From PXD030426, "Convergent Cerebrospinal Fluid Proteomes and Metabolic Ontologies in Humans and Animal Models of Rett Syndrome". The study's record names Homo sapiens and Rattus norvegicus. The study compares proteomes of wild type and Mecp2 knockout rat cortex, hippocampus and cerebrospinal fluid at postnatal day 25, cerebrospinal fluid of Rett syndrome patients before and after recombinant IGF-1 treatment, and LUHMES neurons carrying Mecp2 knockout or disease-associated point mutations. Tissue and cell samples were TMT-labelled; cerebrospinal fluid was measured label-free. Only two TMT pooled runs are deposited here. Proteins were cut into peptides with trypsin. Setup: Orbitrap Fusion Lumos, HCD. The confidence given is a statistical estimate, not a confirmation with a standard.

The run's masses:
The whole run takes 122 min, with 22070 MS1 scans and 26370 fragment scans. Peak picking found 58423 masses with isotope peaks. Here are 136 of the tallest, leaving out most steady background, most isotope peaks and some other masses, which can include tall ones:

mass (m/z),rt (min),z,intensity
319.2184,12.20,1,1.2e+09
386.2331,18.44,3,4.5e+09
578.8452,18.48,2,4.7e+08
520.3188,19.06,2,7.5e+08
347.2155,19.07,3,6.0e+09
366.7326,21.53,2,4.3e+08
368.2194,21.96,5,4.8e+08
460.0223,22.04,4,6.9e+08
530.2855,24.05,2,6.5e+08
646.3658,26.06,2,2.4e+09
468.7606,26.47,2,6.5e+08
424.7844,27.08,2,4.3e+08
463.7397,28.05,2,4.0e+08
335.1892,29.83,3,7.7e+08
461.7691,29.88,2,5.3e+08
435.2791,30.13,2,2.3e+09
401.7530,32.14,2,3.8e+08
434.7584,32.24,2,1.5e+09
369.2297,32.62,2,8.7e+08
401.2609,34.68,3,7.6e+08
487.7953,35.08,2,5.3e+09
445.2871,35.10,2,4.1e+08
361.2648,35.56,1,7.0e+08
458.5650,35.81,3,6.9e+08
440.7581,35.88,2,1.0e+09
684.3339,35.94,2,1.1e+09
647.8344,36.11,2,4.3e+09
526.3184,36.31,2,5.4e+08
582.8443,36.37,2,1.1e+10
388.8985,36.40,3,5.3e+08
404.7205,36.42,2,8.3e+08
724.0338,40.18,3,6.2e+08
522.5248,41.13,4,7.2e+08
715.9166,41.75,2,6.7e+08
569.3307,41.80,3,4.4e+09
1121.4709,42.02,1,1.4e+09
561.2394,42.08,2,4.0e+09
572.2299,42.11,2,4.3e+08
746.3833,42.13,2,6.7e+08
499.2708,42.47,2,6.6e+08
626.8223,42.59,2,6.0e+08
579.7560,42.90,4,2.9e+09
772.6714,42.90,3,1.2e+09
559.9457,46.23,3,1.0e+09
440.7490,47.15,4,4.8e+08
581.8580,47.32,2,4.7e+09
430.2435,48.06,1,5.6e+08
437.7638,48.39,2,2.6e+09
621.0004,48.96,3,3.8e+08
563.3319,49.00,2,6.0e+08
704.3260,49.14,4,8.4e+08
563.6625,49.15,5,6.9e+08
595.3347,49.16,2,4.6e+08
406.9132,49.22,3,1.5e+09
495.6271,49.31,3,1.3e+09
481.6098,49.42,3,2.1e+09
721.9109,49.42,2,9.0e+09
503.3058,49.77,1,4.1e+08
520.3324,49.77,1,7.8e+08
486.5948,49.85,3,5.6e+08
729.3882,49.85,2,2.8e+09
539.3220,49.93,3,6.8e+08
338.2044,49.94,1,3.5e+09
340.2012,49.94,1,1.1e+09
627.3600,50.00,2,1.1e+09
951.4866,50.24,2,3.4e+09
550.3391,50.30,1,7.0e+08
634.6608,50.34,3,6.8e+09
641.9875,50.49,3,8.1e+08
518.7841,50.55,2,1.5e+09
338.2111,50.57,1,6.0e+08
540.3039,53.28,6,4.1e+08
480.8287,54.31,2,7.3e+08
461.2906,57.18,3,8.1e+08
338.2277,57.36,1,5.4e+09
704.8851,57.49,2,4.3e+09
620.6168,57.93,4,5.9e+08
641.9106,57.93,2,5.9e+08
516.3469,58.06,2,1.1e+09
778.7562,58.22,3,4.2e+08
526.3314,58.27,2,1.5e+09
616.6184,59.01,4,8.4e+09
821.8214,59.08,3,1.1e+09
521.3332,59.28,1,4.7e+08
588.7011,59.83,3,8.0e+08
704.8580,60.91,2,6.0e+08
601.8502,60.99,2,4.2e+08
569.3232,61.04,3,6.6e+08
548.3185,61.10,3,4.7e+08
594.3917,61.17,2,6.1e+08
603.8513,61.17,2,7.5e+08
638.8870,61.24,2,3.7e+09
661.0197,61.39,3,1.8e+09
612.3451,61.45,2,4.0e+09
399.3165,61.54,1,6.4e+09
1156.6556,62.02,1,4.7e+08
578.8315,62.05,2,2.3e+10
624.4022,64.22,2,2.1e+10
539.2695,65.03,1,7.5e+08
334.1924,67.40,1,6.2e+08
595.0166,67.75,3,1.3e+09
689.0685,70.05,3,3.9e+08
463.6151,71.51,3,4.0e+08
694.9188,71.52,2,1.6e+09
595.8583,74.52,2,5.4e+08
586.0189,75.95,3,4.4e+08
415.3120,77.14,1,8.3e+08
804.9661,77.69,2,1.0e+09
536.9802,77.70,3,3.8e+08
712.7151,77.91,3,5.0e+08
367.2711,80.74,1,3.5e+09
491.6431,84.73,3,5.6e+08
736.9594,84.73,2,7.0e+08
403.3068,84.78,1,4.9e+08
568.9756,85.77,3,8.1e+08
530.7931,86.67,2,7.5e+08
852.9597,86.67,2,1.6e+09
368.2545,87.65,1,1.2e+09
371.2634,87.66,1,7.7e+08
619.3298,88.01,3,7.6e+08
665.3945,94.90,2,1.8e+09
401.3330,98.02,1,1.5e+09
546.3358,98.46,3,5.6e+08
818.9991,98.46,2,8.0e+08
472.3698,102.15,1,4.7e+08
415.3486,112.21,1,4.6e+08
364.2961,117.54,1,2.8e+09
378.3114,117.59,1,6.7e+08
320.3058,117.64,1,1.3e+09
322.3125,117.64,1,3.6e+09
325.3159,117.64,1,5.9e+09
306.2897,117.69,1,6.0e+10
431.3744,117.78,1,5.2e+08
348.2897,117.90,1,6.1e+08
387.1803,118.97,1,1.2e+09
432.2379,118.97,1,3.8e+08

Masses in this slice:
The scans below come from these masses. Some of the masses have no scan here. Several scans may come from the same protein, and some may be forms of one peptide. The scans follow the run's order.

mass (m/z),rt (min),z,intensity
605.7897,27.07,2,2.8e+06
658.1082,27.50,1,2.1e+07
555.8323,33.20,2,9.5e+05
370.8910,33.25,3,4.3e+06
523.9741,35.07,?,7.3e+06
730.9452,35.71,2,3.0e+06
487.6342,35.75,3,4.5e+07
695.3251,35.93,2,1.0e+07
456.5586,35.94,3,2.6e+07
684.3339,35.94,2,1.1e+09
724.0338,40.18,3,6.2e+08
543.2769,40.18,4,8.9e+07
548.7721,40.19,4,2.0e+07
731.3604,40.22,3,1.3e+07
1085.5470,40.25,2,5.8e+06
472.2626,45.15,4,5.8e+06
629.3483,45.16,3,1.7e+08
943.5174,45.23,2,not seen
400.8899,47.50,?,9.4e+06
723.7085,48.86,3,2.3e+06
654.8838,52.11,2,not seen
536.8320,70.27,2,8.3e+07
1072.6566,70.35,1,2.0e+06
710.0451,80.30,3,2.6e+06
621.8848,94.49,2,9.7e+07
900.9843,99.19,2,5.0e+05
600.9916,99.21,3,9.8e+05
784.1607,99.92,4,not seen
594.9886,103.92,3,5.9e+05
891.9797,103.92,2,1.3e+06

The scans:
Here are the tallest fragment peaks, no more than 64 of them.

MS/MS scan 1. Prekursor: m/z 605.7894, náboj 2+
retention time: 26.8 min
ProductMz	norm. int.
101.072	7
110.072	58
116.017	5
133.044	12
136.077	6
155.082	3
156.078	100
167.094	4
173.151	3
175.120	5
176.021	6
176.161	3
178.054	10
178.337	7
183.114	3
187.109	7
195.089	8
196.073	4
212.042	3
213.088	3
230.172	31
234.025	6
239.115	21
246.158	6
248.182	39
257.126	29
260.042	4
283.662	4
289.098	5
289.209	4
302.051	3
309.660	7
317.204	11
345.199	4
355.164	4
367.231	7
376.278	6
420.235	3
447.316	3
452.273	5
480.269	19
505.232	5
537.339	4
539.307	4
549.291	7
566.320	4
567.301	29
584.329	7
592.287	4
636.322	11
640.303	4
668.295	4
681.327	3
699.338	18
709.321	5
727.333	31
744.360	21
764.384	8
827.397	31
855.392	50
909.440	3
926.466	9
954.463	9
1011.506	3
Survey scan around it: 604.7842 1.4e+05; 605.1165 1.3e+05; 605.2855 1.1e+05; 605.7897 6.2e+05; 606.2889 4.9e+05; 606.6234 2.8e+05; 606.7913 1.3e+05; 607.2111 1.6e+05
Putative IDs:
#1 [+229.1629]-SYSC[+57.0215]QVTH 99%
Protein: Immunoglobulin lambda-1 light chain (P0DOX8, Homo sapiens) (or a close relative)
Fragment annotation: immonium Q 101.07 | immonium H 110.07 | immonium C(cam) 133.04 | immonium Y 136.08 | y1 156.08 | intact tag 230.17 | y2-H2O 239.12 | y2 257.13 | int. C[+57.0215]Q 289.10 | a1 289.21 | b1 317.20 | a2 452.27 | b2 480.27 | a3 539.31 | b3-H2O 549.29 | b3 567.30 | a4 699.34 | b4-H2O 709.32 | b4 727.33 | a5 827.40 | b5 855.39 | a6 926.47 | b6 954.46

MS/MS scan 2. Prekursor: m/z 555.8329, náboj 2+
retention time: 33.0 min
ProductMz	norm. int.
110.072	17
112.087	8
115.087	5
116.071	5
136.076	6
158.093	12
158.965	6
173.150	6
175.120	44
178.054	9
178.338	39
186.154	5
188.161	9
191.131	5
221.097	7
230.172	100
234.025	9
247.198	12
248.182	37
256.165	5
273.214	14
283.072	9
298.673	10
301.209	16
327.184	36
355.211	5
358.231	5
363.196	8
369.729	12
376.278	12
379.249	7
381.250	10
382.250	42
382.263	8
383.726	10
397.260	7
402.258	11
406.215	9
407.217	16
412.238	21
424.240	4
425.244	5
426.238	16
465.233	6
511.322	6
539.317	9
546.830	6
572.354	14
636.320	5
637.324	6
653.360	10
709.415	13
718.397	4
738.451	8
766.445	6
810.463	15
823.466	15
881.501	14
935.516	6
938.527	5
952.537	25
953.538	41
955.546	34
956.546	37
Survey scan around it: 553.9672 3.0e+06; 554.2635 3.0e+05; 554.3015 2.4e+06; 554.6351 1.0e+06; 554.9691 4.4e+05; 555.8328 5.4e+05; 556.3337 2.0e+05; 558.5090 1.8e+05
Putative IDs:
#1 [+229.1629]-ATHGGLGLR 99%
Protein: Neuropilin-1 (NRP1, O14786, Homo sapiens)
Fragment annotation: immonium H 110.07 | immonium R-NH3 112.09 | y1-NH3 158.09 | y1 175.12 | intact tag 230.17 | a1 273.21 | b4^2+ 298.67 | b1 301.21 | b5^2+ 327.18 | y7^2+ 355.21 | b6^2+ 383.73 | b2 402.26 | b7^2+ 412.24 | a3 511.32 | b3 539.32 | precursor-H2O^2+ 546.83 | y6 572.35 | b5 653.36 | y7 709.42 | a6 738.45 | b6 766.45 | y8 810.46 | b7 823.47

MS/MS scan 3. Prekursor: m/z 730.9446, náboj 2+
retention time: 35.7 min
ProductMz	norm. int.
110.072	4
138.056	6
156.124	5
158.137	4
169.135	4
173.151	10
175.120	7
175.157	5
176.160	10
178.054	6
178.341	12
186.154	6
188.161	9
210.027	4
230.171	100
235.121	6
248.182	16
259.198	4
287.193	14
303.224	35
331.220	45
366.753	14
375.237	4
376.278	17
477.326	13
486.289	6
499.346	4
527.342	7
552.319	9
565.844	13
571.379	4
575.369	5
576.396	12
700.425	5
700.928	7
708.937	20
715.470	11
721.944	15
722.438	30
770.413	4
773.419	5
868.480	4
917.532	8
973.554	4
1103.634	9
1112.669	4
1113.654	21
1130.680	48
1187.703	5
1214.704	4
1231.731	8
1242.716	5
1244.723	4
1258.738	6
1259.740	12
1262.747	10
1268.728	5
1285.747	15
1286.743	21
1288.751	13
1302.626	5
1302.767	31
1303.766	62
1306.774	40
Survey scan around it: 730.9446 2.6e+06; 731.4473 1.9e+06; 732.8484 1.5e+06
Putative IDs:
#1 [+229.1629]-TPVSDRVTK[+229.1629] 99%
Protein: Albumin (ALB, P02768, Homo sapiens)
Fragment annotation: intact tag 230.17 | a1 303.22 | b1 331.22 | y4^2+ 366.75 | y1 376.28 | y2 477.33 | a3 499.35 | b3 527.34 | y8^2+ 565.84 | y3 576.40 | y4-NH3 715.47 | precursor-H2O^2+ 721.94 | precursor-NH3^2+ 722.44 | b6-NH3 868.48 | y6-NH3 917.53 | y8-H2O 1112.67 | y8-NH3 1113.65 | y8 1130.68

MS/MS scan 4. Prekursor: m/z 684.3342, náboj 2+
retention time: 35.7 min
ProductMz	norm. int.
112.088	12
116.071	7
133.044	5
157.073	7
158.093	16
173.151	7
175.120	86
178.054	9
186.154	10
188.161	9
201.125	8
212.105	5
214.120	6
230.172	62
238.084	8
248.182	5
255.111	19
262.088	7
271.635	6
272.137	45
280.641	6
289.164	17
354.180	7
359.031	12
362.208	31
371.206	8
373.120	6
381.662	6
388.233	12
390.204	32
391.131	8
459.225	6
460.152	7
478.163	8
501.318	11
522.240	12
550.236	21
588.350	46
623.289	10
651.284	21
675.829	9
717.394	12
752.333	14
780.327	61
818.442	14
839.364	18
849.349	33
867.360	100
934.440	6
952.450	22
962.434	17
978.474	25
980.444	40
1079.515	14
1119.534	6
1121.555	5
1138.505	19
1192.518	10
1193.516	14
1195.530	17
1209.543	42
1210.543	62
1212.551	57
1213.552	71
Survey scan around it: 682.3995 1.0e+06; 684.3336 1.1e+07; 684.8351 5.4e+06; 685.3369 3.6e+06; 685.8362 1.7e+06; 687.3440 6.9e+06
Putative IDs:
#1 [+229.1629]-C[+57.0215]C[+57.0215]TESLVNR 99%
Protein: Albumin (ALB, P02768, Homo sapiens)
Fragment annotation: immonium R-NH3 112.09 | immonium C(cam) 133.04 | y1-NH3 158.09 | y1 175.12 | int. SL 201.13 | int. VN 214.12 | intact tag 230.17 | int. C[+57.0215]T 262.09 | y2-NH3 272.14 | y2 289.16 | a1 362.21 | y3-NH3 371.21 | int. C[+57.0215]TE-H2O 373.12 | y3 388.23 | b1 390.20 | int. C[+57.0215]TE 391.13 | int. C[+57.0215]TES 478.16 | y4 501.32 | a2 522.24 | b2 550.24 | y5 588.35 | a3 623.29 | b3 651.28 | precursor-NH3^2+ 675.83 | y6 717.39 | a4 752.33 | b4 780.33 | y7 818.44 | a5 839.36 | b5-H2O 849.35 | b5 867.36 | a6 952.45 | b6-H2O 962.43 | y8 978.47 | b6 980.44 | b7 1079.52

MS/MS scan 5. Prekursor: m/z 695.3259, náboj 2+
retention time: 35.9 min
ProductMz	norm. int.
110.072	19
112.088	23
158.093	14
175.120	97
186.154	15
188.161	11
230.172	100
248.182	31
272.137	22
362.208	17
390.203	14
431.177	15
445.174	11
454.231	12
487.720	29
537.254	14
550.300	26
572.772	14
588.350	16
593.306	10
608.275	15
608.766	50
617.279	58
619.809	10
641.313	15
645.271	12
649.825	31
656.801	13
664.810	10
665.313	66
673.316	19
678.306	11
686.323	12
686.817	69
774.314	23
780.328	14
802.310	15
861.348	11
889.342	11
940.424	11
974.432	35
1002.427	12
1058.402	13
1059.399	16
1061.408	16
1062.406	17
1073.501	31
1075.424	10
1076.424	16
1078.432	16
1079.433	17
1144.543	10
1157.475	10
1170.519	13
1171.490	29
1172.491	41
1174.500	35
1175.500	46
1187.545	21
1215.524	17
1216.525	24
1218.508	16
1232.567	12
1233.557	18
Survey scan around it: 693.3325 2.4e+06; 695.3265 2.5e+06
Compared with scan 4, the neutral mass is about 21.98 Da heavier. Recurring here: scan 4's b1, y1 and y5. Moved by the same mass: that scan's b4 to 802.31, b5 to 889.34, b6 to 1002.43.
Putative IDs:
#1 [+229.1629]-C[+57.0215]C[+57.0215]TESLVNR and a sodium ion in place of a proton (+21.982 Da), position not fixed by the fragments 90%
Protein: Albumin (ALB, P02768, Homo sapiens)
Fragment annotation: immonium R-NH3 112.09 | y1-NH3 158.09 | y1 175.12 | intact tag 230.17 | y2-NH3 272.14 | a1 362.21 | b1 390.20 | y5 588.35 | precursor-H2O^2+ 686.32 | precursor-NH3^2+ 686.82 | a4 774.31 | b4 802.31 | a5 861.35 | b5 889.34 | a6 974.43 | b6 1002.43

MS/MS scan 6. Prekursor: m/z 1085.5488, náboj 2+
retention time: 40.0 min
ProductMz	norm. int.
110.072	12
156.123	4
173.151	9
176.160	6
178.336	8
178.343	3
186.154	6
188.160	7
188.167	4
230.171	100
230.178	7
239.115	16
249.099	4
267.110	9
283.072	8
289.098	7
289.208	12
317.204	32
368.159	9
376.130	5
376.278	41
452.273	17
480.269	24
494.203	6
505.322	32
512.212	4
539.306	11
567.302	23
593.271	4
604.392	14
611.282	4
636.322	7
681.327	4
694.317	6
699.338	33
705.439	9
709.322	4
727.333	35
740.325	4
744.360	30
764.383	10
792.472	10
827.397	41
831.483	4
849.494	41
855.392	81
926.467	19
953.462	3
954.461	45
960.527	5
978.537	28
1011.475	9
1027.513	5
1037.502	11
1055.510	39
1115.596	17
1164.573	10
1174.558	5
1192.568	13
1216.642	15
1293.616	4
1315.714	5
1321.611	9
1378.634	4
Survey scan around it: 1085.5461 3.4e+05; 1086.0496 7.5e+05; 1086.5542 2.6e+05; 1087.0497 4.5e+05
Relative to scan 1, the neutral mass is about 959.52 Da heavier. Shared peaks include scan 1's b1, b2, b3, b4, b5 and b6. Shifted by that mass: that scan's y1 to 1115.60 (y8 here), y2 to 1216.64 (y9 here).
Putative IDs:
#1 [+229.1629]-SYSC[+57.0215]QVTHEGSTVEK[+229.1629] 99%
Protein: Immunoglobulin lambda-1 light chain (P0DOX8, Homo sapiens) (or a close relative)
Fragment annotation: immonium H 110.07 | intact tag 230.17 | int. TH 239.12 | int. HE-H2O 249.10 | int. HE 267.11 | int. C[+57.0215]Q 289.10 | a1 289.21 | b1 317.20 | int. THE 368.16 | int. SC[+57.0215]Q 376.13 | y1 376.28 | a2 452.27 | b2 480.27 | y2 505.32 | a3 539.31 | b3 567.30 | y3 604.39 | a4 699.34 | y4 705.44 | b4-H2O 709.32 | b4 727.33 | y5 792.47 | a5 827.40 | y6-H2O 831.48 | y6 849.49 | b5 855.39 | a6 926.47 | b6 954.46 | y7-H2O 960.53 | y7 978.54 | a7 1027.51 | b7-H2O 1037.50 | b7 1055.51 | y8 1115.60 | a8 1164.57 | b8-H2O 1174.56 | b8 1192.57 | y9 1216.64 | a9 1293.62 | y10 1315.71 | b9 1321.61 | b10 1378.63

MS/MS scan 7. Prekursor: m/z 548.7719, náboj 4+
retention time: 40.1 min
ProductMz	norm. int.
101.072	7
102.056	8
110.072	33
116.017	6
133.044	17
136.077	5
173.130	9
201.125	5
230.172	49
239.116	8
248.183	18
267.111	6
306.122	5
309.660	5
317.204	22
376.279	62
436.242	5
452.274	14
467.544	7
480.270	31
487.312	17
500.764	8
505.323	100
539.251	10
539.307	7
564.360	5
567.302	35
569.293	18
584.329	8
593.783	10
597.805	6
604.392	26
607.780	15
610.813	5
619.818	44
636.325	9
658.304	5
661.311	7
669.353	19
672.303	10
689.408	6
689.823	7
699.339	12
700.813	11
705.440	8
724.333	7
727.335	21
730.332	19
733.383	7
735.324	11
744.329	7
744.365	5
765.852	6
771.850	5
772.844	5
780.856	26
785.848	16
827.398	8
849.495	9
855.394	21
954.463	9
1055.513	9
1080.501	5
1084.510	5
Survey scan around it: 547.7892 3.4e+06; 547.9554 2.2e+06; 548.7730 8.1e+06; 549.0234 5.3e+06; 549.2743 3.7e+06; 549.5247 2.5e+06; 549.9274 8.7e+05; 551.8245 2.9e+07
Relative to scan 6, this peptide measures about 21.98 Da heavier. Recurring here: scan 6's b5, b6, b7, y1, y2, y3, y4 and y6.
Putative IDs:
#1 [+229.1629]-SYSC[+57.0215]QVTHEGSTVEK[+229.1629] + a sodium ion in place of a proton (+21.982 Da) (site open) 90%
Protein: Immunoglobulin lambda-1 light chain (P0DOX8, Homo sapiens) (or a close relative)
Fragment annotation: immonium Q 101.07 | immonium E 102.06 | immonium H 110.07 | immonium C(cam) 133.04 | immonium Y 136.08 | int. VT-CO 173.13 | int. VT 201.13 | intact tag 230.17 | int. TH 239.12 | b1 317.20 | y1 376.28 | a2 452.27 | b2 480.27 | y2-H2O 487.31 | y7^2+ 500.76 | y2 505.32 | a3 539.31 | b3 567.30 | y8^2+ 569.29 | y3 604.39 | y9-H2O^2+ 610.81 | y9^2+ 619.82 | y10^2+ 669.35 | b9^2+ 672.30 | a4 699.34 | b10^2+ 700.81 | y4 705.44 | b4 727.34 | y11^2+ 733.38 | b11-H2O^2+ 735.32 | b11^2+ 744.33 | b12-H2O^2+ 785.85 | a5 827.40 | y6 849.50 | b5 855.39 | b6 954.46 | b7 1055.51

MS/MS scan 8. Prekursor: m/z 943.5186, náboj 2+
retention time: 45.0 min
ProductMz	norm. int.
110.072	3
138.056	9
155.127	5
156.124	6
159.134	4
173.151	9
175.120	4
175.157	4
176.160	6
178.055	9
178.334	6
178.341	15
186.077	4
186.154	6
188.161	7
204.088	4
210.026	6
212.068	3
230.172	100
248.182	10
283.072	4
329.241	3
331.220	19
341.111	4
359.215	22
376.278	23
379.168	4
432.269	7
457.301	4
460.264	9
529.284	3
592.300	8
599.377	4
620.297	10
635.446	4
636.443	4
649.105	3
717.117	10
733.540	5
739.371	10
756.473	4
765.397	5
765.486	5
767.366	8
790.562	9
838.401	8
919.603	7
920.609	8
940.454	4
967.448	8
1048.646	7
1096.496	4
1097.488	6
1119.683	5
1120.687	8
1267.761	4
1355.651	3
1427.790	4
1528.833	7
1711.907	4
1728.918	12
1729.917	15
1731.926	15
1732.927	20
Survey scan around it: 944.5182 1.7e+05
Putative IDs:
#1 [+229.1629]-ETC[+57.0215]FAEEGK[+229.1629]K[+229.1629] 99%
Protein: Albumin (ALB, P02768, Homo sapiens)
Fragment annotation: intact tag 230.17 | a1 331.22 | b1 359.22 | y1 376.28 | a2 432.27 | b2 460.26 | a3 592.30 | b3 620.30 | y2 733.54 | a4 739.37 | b4 767.37 | y3 790.56 | b5 838.40 | y4 919.60 | y4 iso1 920.61 | b6 967.45 | y5 1048.65 | b7 1096.50 | y6 1119.68

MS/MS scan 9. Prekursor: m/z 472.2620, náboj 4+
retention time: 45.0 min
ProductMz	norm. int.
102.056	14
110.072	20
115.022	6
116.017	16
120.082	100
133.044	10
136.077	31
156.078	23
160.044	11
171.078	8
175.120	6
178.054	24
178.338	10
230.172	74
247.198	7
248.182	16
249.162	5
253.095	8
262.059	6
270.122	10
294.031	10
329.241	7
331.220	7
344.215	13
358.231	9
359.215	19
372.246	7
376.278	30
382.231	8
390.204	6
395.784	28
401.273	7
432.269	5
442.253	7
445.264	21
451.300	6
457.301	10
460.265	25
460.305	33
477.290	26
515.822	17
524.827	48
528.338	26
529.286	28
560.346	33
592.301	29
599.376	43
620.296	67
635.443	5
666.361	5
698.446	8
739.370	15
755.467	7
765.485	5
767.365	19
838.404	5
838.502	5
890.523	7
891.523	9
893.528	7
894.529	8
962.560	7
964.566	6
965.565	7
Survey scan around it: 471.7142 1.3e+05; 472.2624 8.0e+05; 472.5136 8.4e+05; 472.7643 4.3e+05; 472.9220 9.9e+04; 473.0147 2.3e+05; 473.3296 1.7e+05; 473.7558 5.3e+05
The same neutral mass as scan 8, at another charge and at about the same time. The peaks in common include scan 8's b1, b2, b3, b4, b5 and y1.
Putative IDs:
#1 [+229.1629]-ETC[+57.0215]FAEEGK[+229.1629]K[+229.1629] 99%
Protein: Albumin (ALB, P02768, Homo sapiens)
Fragment annotation: immonium E 102.06 | immonium F 120.08 | immonium C(cam) 133.04 | intact tag 230.17 | a1 331.22 | b1 359.22 | y1 376.28 | y3^2+ 395.78 | a2 432.27 | b2-H2O 442.25 | y4-H2O^2+ 451.30 | b2 460.27 | y4^2+ 460.31 | y5-H2O^2+ 515.82 | y5^2+ 524.83 | y6^2+ 560.35 | a3 592.30 | b3 620.30 | a4 739.37 | b4 767.37 | b5 838.40

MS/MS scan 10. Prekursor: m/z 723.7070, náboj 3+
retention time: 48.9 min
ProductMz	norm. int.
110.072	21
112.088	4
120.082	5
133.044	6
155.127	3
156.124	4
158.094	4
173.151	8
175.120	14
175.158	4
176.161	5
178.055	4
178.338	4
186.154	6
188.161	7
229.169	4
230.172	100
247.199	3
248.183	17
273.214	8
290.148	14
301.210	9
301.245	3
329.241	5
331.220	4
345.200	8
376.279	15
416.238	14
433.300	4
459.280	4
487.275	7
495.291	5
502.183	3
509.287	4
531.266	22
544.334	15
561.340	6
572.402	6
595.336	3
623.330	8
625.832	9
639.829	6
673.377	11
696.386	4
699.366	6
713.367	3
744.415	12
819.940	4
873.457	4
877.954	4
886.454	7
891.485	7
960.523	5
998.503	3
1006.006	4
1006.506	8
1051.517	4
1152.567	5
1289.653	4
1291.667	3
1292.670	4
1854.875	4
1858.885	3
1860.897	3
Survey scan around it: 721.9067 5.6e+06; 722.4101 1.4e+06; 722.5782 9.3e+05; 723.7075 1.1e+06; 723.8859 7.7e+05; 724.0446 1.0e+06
Putative IDs:
#1 [+229.1629]-ADDK[+229.1629]ETC[+57.0215]FAEE[-18.0106]GK[+229.1629] 80%
#2 [+229.1629]-ADDK[+229.1629]ETC[+57.0215]FAE[-18.0106]EGK[+229.1629] 10%
These differ only in where the modification sits.
Protein: Albumin (ALB, P02768, Homo sapiens)
Fragment annotation (best match): immonium F 120.08 | immonium C(cam) 133.04 | intact tag 230.17 | a1 273.21 | b1 301.21 | y1 376.28 | b2 416.24 | y2 433.30 | b5^2+ 509.29 | b3 531.27 | y3 544.33 | b7^2+ 639.83 | y4 673.38 | b8^2+ 713.37 | y5 744.42 | y10^2+ 819.94 | y6 891.49 | y7 1051.52 | y8 1152.57

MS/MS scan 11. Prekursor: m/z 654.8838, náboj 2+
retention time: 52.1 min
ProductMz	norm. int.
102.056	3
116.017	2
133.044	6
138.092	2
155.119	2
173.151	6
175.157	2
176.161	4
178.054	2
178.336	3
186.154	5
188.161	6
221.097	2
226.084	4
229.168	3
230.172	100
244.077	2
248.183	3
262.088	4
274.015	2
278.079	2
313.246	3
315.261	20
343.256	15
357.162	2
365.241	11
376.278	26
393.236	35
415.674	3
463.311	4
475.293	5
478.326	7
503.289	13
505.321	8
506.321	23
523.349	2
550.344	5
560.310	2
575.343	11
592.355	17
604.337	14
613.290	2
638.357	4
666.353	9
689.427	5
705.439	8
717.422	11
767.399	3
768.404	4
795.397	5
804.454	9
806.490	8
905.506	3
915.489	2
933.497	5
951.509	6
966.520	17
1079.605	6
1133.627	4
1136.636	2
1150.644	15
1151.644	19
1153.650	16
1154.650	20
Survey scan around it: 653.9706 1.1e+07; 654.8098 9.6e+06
Putative IDs:
#1 [+229.1629]-IC[+57.0215]TLSEK[+229.1629] 99%
Protein: Albumin (ALB, P02768, Homo sapiens)
Fragment annotation: immonium E 102.06 | immonium C(cam) 133.04 | intact tag 230.17 | a1 315.26 | b1 343.26 | y1 376.28 | a2 475.29 | b2 503.29 | y2 505.32 | y3 592.36 | b3 604.34 | a4 689.43 | y4 705.44 | b4 717.42 | b5 804.45 | y5 806.49 | a6 905.51 | b6-H2O 915.49 | b6 933.50 | y6 966.52

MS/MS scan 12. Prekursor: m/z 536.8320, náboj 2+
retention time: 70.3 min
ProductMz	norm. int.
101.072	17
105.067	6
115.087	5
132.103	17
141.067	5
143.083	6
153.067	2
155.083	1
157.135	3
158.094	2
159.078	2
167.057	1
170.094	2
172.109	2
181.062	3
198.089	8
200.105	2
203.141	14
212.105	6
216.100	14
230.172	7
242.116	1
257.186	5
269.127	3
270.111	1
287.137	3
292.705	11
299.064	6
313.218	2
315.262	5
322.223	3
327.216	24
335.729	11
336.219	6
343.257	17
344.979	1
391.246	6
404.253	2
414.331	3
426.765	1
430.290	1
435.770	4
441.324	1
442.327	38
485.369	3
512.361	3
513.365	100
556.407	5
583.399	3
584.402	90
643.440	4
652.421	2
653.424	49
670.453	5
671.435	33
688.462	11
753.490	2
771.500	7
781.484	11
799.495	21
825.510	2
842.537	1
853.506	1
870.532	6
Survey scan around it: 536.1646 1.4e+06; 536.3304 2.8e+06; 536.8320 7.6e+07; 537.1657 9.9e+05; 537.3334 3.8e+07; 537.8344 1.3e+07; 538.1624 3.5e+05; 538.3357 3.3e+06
Putative IDs:
#1 [+229.1629]-LVAASQAAL 99%
Protein: Albumin (ALB, P02768, Homo sapiens)
Fragment annotation: immonium Q 101.07 | int. AA-CO 115.09 | y1 132.10 | int. AS-H2O 141.07 | int. AA 143.08 | int. AS 159.08 | int. QA-CO 172.11 | int. SQ-H2O 198.09 | int. QA 200.11 | y2 203.14 | int. SQ 216.10 | intact tag 230.17 | int. ASQ-H2O 269.13 | int. ASQ 287.14 | a1 315.26 | b1 343.26 | a2 414.33 | b2 442.33 | a3 485.37 | b3 513.37 | a4 556.41 | b4 584.40 | a5 643.44 | b5-H2O 653.42 | b5 671.44 | a6 771.50 | b6-H2O 781.48 | b6 799.50 | a7 842.54 | b7-NH3 853.51 | b7 870.53

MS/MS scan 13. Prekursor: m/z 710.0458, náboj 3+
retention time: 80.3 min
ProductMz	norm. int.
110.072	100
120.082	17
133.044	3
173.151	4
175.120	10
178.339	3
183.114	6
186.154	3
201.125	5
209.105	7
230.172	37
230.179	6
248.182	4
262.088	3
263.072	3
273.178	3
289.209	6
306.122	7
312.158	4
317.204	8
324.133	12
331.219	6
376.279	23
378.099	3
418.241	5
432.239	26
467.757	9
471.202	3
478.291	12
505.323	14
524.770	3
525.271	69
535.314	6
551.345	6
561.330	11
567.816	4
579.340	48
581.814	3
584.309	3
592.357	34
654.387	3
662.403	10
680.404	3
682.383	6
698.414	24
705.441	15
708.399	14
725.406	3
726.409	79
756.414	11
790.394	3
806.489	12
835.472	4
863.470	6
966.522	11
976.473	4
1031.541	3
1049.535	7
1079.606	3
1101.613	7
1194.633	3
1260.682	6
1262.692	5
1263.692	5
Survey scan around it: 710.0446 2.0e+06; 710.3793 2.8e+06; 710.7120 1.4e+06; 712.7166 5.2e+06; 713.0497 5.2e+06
Relative to scan 11, this peptide measures about 819.36 Da heavier. Shared peaks include that scan's y1, y2, y3, y4, y5 and y6.
Putative IDs:
#1 [+229.1629]-TFTFHADIC[+57.0215]TLSEK[+229.1629] 99%
Protein: Albumin (ALB, P02768, Homo sapiens)
Fragment annotation: immonium H 110.07 | immonium F 120.08 | immonium C(cam) 133.04 | int. LS-H2O 183.11 | int. LS 201.13 | int. HA 209.11 | intact tag 230.17 | int. C[+57.0215]T 262.09 | int. HAD 324.13 | b1 331.22 | y1 376.28 | b5^2+ 432.24 | b6^2+ 467.76 | int. FHAD 471.20 | b2 478.29 | y2 505.32 | b7^2+ 525.27 | a3 551.35 | b3-H2O 561.33 | b3 579.34 | b8^2+ 581.81 | y3 592.36 | a4 698.41 | y4 705.44 | b4-H2O 708.40 | b4 726.41 | y5 806.49 | a5 835.47 | b5 863.47 | y6 966.52 | b7 1049.54 | y7 1079.61 | y8 1194.63

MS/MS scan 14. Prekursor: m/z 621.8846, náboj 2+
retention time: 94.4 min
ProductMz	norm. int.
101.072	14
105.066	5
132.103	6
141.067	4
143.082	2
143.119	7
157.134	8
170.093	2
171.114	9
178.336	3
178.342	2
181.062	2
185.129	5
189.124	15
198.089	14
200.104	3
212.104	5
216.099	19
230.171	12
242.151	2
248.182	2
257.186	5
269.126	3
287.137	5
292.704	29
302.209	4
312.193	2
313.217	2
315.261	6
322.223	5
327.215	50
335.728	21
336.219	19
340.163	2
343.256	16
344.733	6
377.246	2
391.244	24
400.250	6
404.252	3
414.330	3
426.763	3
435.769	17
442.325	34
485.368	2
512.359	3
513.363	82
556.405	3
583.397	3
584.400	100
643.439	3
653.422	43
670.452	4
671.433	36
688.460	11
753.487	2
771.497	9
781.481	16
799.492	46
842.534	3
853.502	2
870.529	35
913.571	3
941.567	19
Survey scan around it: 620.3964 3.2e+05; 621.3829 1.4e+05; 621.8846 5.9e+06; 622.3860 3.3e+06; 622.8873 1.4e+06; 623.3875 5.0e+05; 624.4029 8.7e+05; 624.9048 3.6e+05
Relative to scan 12, this peptide measures about 170.11 Da heavier. Recurring here: that scan's b1, b2, b3, b4, b5, b6, b7 and y1.
Putative IDs:
#1 [+229.1629]-LVAASQAALGL 99%
Protein: Albumin (ALB, P02768, Homo sapiens)
Fragment annotation: immonium Q 101.07 | y1 132.10 | int. AA 143.08 | int. AL-CO 157.13 | y2-H2O 171.11 | int. AL 185.13 | y2 189.12 | int. SQ-H2O 198.09 | int. QA 200.10 | int. SQ 216.10 | intact tag 230.17 | int. VAA 242.15 | int. ASQ-H2O 269.13 | int. ASQ 287.14 | y3 302.21 | a1 315.26 | b1 343.26 | a2 414.33 | b2 442.33 | a3 485.37 | b3 513.36 | a4 556.41 | b4 584.40 | a5 643.44 | b5-H2O 653.42 | b5 671.43 | a6 771.50 | b6-H2O 781.48 | b6 799.49 | a7 842.53 | b7-NH3 853.50 | b7 870.53 | a8 913.57 | b8 941.57

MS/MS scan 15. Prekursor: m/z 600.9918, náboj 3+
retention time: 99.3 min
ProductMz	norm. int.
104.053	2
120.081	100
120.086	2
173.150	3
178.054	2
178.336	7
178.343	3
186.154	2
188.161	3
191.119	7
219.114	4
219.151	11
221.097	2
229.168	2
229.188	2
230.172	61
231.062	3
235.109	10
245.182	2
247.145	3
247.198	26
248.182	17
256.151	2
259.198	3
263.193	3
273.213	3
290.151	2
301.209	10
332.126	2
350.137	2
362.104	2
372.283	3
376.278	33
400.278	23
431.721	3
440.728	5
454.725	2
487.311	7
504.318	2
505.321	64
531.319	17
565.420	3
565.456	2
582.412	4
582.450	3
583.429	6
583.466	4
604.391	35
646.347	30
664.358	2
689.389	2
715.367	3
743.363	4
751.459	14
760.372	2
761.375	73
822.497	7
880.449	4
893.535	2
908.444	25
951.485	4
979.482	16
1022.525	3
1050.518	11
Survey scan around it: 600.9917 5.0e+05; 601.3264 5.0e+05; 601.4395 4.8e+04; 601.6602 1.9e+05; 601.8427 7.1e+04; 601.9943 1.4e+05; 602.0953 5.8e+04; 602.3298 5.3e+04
Putative IDs:
#1 [+229.1629]-AVMDDFAAFVEK[+229.1629] 99%
Protein: Albumin (ALB, P02768, Homo sapiens)
Fragment annotation: immonium M 104.05 | immonium F 120.08 | int. FA-CO 191.12 | int. FA 219.11 | int. FV-CO 219.15 | intact tag 230.17 | int. DD 231.06 | int. FV 247.15 | a1 273.21 | int. FAA 290.15 | b1 301.21 | int. MDD 362.10 | a2 372.28 | y1 376.28 | b2 400.28 | y2-H2O 487.31 | y2 505.32 | b3 531.32 | y3 604.39 | b4 646.35 | b5-H2O 743.36 | y4 751.46 | b5 761.38 | y5 822.50 | a6 880.45 | y6 893.54 | b6 908.44 | a7 951.49 | b7 979.48 | a8 1022.53 | b8 1050.52

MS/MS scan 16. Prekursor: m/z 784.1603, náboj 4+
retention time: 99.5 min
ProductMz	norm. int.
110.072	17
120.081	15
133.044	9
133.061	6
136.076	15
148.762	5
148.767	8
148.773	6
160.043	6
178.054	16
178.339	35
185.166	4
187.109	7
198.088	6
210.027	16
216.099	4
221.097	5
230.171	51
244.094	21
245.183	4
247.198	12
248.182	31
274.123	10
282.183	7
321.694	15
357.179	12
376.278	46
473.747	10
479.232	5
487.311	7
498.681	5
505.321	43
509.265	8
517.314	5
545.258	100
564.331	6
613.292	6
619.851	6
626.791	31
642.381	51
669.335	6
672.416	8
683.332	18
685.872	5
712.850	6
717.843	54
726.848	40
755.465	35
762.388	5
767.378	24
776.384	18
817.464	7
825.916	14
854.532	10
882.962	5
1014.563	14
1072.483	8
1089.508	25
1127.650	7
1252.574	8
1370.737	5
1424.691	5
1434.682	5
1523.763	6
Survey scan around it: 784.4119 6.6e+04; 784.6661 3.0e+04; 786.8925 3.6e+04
Putative IDs:
#1 [+229.1629]-RMPC[+57.0215]AEDYLSVVLN[+0.9840]QLC[+57.0215]VLHEK[+229.1629] 70%
#2 [+229.1629]-RMPC[+57.0215]AEDYLSVVLNQ[+0.9840]LC[+57.0215]VLHEK[+229.1629] 25%
These differ only in where the modification sits.
Protein: Albumin (ALB, P02768, Homo sapiens)
Fragment annotation (best match): immonium H 110.07 | immonium C(cam) 133.04 | immonium Y 136.08 | int. SV 187.11 | int. N[+0.9840]Q-CO 216.10 | intact tag 230.17 | int. N[+0.9840]Q 244.09 | int. LC[+57.0215] 274.12 | y3^2+ 321.69 | int. LN[+0.9840]Q 357.18 | y1 376.28 | b6-NH3^2+ 479.23 | y2-H2O 487.31 | y2 505.32 | b2 517.31 | b7^2+ 545.26 | y7^2+ 564.33 | y8-NH3^2+ 619.85 | b8^2+ 626.79 | y3 642.38 | b9^2+ 683.33 | y9^2+ 685.87 | b10-H2O^2+ 717.84 | b10^2+ 726.85 | y4 755.47 | b11-H2O^2+ 767.38 | b11^2+ 776.38 | b12^2+ 825.92 | y5 854.53 | y6 1014.56 | b7-NH3 1072.48 | b7 1089.51 | y7 1127.65 | b8 1252.57 | y9 1370.74 | b10-H2O 1434.68

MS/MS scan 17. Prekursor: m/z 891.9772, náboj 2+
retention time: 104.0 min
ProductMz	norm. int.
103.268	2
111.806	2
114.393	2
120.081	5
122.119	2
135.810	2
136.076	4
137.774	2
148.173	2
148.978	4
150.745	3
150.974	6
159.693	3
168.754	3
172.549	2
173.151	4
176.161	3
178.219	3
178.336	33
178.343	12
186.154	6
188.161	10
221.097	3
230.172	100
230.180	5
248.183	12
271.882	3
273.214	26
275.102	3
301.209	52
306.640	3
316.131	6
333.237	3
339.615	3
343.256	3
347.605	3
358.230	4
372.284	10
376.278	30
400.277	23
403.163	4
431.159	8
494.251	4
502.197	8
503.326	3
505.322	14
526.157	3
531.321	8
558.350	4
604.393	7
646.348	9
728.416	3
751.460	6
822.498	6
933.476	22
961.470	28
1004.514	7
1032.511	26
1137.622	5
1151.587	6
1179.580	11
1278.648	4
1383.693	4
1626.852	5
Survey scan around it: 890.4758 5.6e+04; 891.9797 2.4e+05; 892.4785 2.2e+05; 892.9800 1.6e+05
Against scan 15, the neutral mass is about 18.01 Da lighter. Shared peaks include that scan's b2, b3, b4, y1, y2, y3, y4 and y5. Moved by the same mass: scan 15's b7 to 961.47, b8 to 1032.51.
Putative IDs:
#1 [+229.1629]-AVMDD[-18.0106]FAAFVEK[+229.1629] 85%
Protein: Albumin (ALB, P02768, Homo sapiens)
Fragment annotation: immonium F 120.08 | intact tag 230.17 | a1 273.21 | b1 301.21 | int. D[-18.0106]FA 316.13 | a2 372.28 | y1 376.28 | b2 400.28 | int. DD[-18.0106]FA 431.16 | a3 503.33 | y2 505.32 | b3 531.32 | y3 604.39 | b4 646.35 | y4 751.46 | y5 822.50 | a7 933.48 | b7 961.47 | a8 1004.51 | b8 1032.51 | y8 1137.62 | a9 1151.59 | b9 1179.58 | b10 1278.65 | y10 1383.69

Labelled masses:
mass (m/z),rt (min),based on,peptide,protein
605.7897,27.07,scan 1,[+229.1629]-SYSC[+57.0215]QVTH,Immunoglobulin lambda-1 light chain (P0DOX8) (or a close relative)
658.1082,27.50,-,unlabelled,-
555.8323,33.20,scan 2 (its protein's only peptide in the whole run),[+229.1629]-ATHGGLGLR,NRP1 (rests on one peptide)
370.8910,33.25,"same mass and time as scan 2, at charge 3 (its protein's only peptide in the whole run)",[+229.1629]-ATHGGLGLR,NRP1 (rests on one peptide)
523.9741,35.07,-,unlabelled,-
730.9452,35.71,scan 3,[+229.1629]-TPVSDRVTK[+229.1629],ALB
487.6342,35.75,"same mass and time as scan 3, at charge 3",[+229.1629]-TPVSDRVTK[+229.1629],ALB
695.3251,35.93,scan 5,[+229.1629]-C[+57.0215]C[+57.0215]TESLVNR with a sodium ion in place of a proton (+21.982 Da) (unlocalised),ALB
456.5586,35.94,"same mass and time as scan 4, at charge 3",[+229.1629]-C[+57.0215]C[+57.0215]TESLVNR,ALB
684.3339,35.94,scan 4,[+229.1629]-C[+57.0215]C[+57.0215]TESLVNR,ALB
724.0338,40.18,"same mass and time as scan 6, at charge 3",[+229.1629]-SYSC[+57.0215]QVTHEGSTVEK[+229.1629],Immunoglobulin lambda-1 light chain (P0DOX8) (or a close relative)
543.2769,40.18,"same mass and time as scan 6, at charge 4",[+229.1629]-SYSC[+57.0215]QVTHEGSTVEK[+229.1629],Immunoglobulin lambda-1 light chain (P0DOX8) (or a close relative)
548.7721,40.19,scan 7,"[+229.1629]-SYSC[+57.0215]QVTHEGSTVEK[+229.1629], carrying a sodium ion in place of a proton (+21.982 Da) at an undetermined site",Immunoglobulin lambda-1 light chain (P0DOX8) (or a close relative)
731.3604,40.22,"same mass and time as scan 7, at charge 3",[+229.1629]-SYSC[+57.0215]QVTHEGSTVEK[+229.1629] with a sodium ion in place of a proton (+21.982 Da); the site is not settled,Immunoglobulin lambda-1 light chain (P0DOX8) (or a close relative)
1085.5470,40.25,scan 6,[+229.1629]-SYSC[+57.0215]QVTHEGSTVEK[+229.1629],Immunoglobulin lambda-1 light chain (P0DOX8) (or a close relative)
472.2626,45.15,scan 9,[+229.1629]-ETC[+57.0215]FAEEGK[+229.1629]K[+229.1629],ALB
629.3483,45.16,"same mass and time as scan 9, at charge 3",[+229.1629]-ETC[+57.0215]FAEEGK[+229.1629]K[+229.1629],ALB
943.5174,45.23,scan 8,[+229.1629]-ETC[+57.0215]FAEEGK[+229.1629]K[+229.1629],ALB
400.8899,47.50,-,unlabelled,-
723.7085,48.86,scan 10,[+229.1629]-ADDK[+229.1629]ETC[+57.0215]FAEE[-18.0106]GK[+229.1629] (site uncertain),ALB
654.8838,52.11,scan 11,[+229.1629]-IC[+57.0215]TLSEK[+229.1629],ALB
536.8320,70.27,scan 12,[+229.1629]-LVAASQAAL,ALB
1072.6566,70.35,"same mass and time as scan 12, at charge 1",[+229.1629]-LVAASQAAL,ALB
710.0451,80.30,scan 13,[+229.1629]-TFTFHADIC[+57.0215]TLSEK[+229.1629],ALB
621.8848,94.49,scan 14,[+229.1629]-LVAASQAALGL,ALB
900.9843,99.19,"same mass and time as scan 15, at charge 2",[+229.1629]-AVMDDFAAFVEK[+229.1629],ALB
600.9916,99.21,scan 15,[+229.1629]-AVMDDFAAFVEK[+229.1629],ALB
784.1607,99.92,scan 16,[+229.1629]-RMPC[+57.0215]AEDYLSVVLN[+0.9840]QLC[+57.0215]VLHEK[+229.1629] (site uncertain),ALB
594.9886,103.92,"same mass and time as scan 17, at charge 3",[+229.1629]-AVMDD[-18.0106]FAAFVEK[+229.1629],ALB
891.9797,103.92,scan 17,[+229.1629]-AVMDD[-18.0106]FAAFVEK[+229.1629],ALB

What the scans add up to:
- Scans 1, 6 and 7: 2 peptides of Immunoglobulin lambda-1 light chain (P0DOX8, Homo sapiens). These scans cover residues 194-208 of its 216 residues. Each could also come from a close relative.
- Scans 3, 4, 5, 8, 9, 10, 11, 12, 13, 14, 15, 16 and 17: 10 peptides of Albumin (ALB, P02768, Homo sapiens). These scans cover residues 469-508, 530-543, 570-581 and 585-609 of its 609 residues.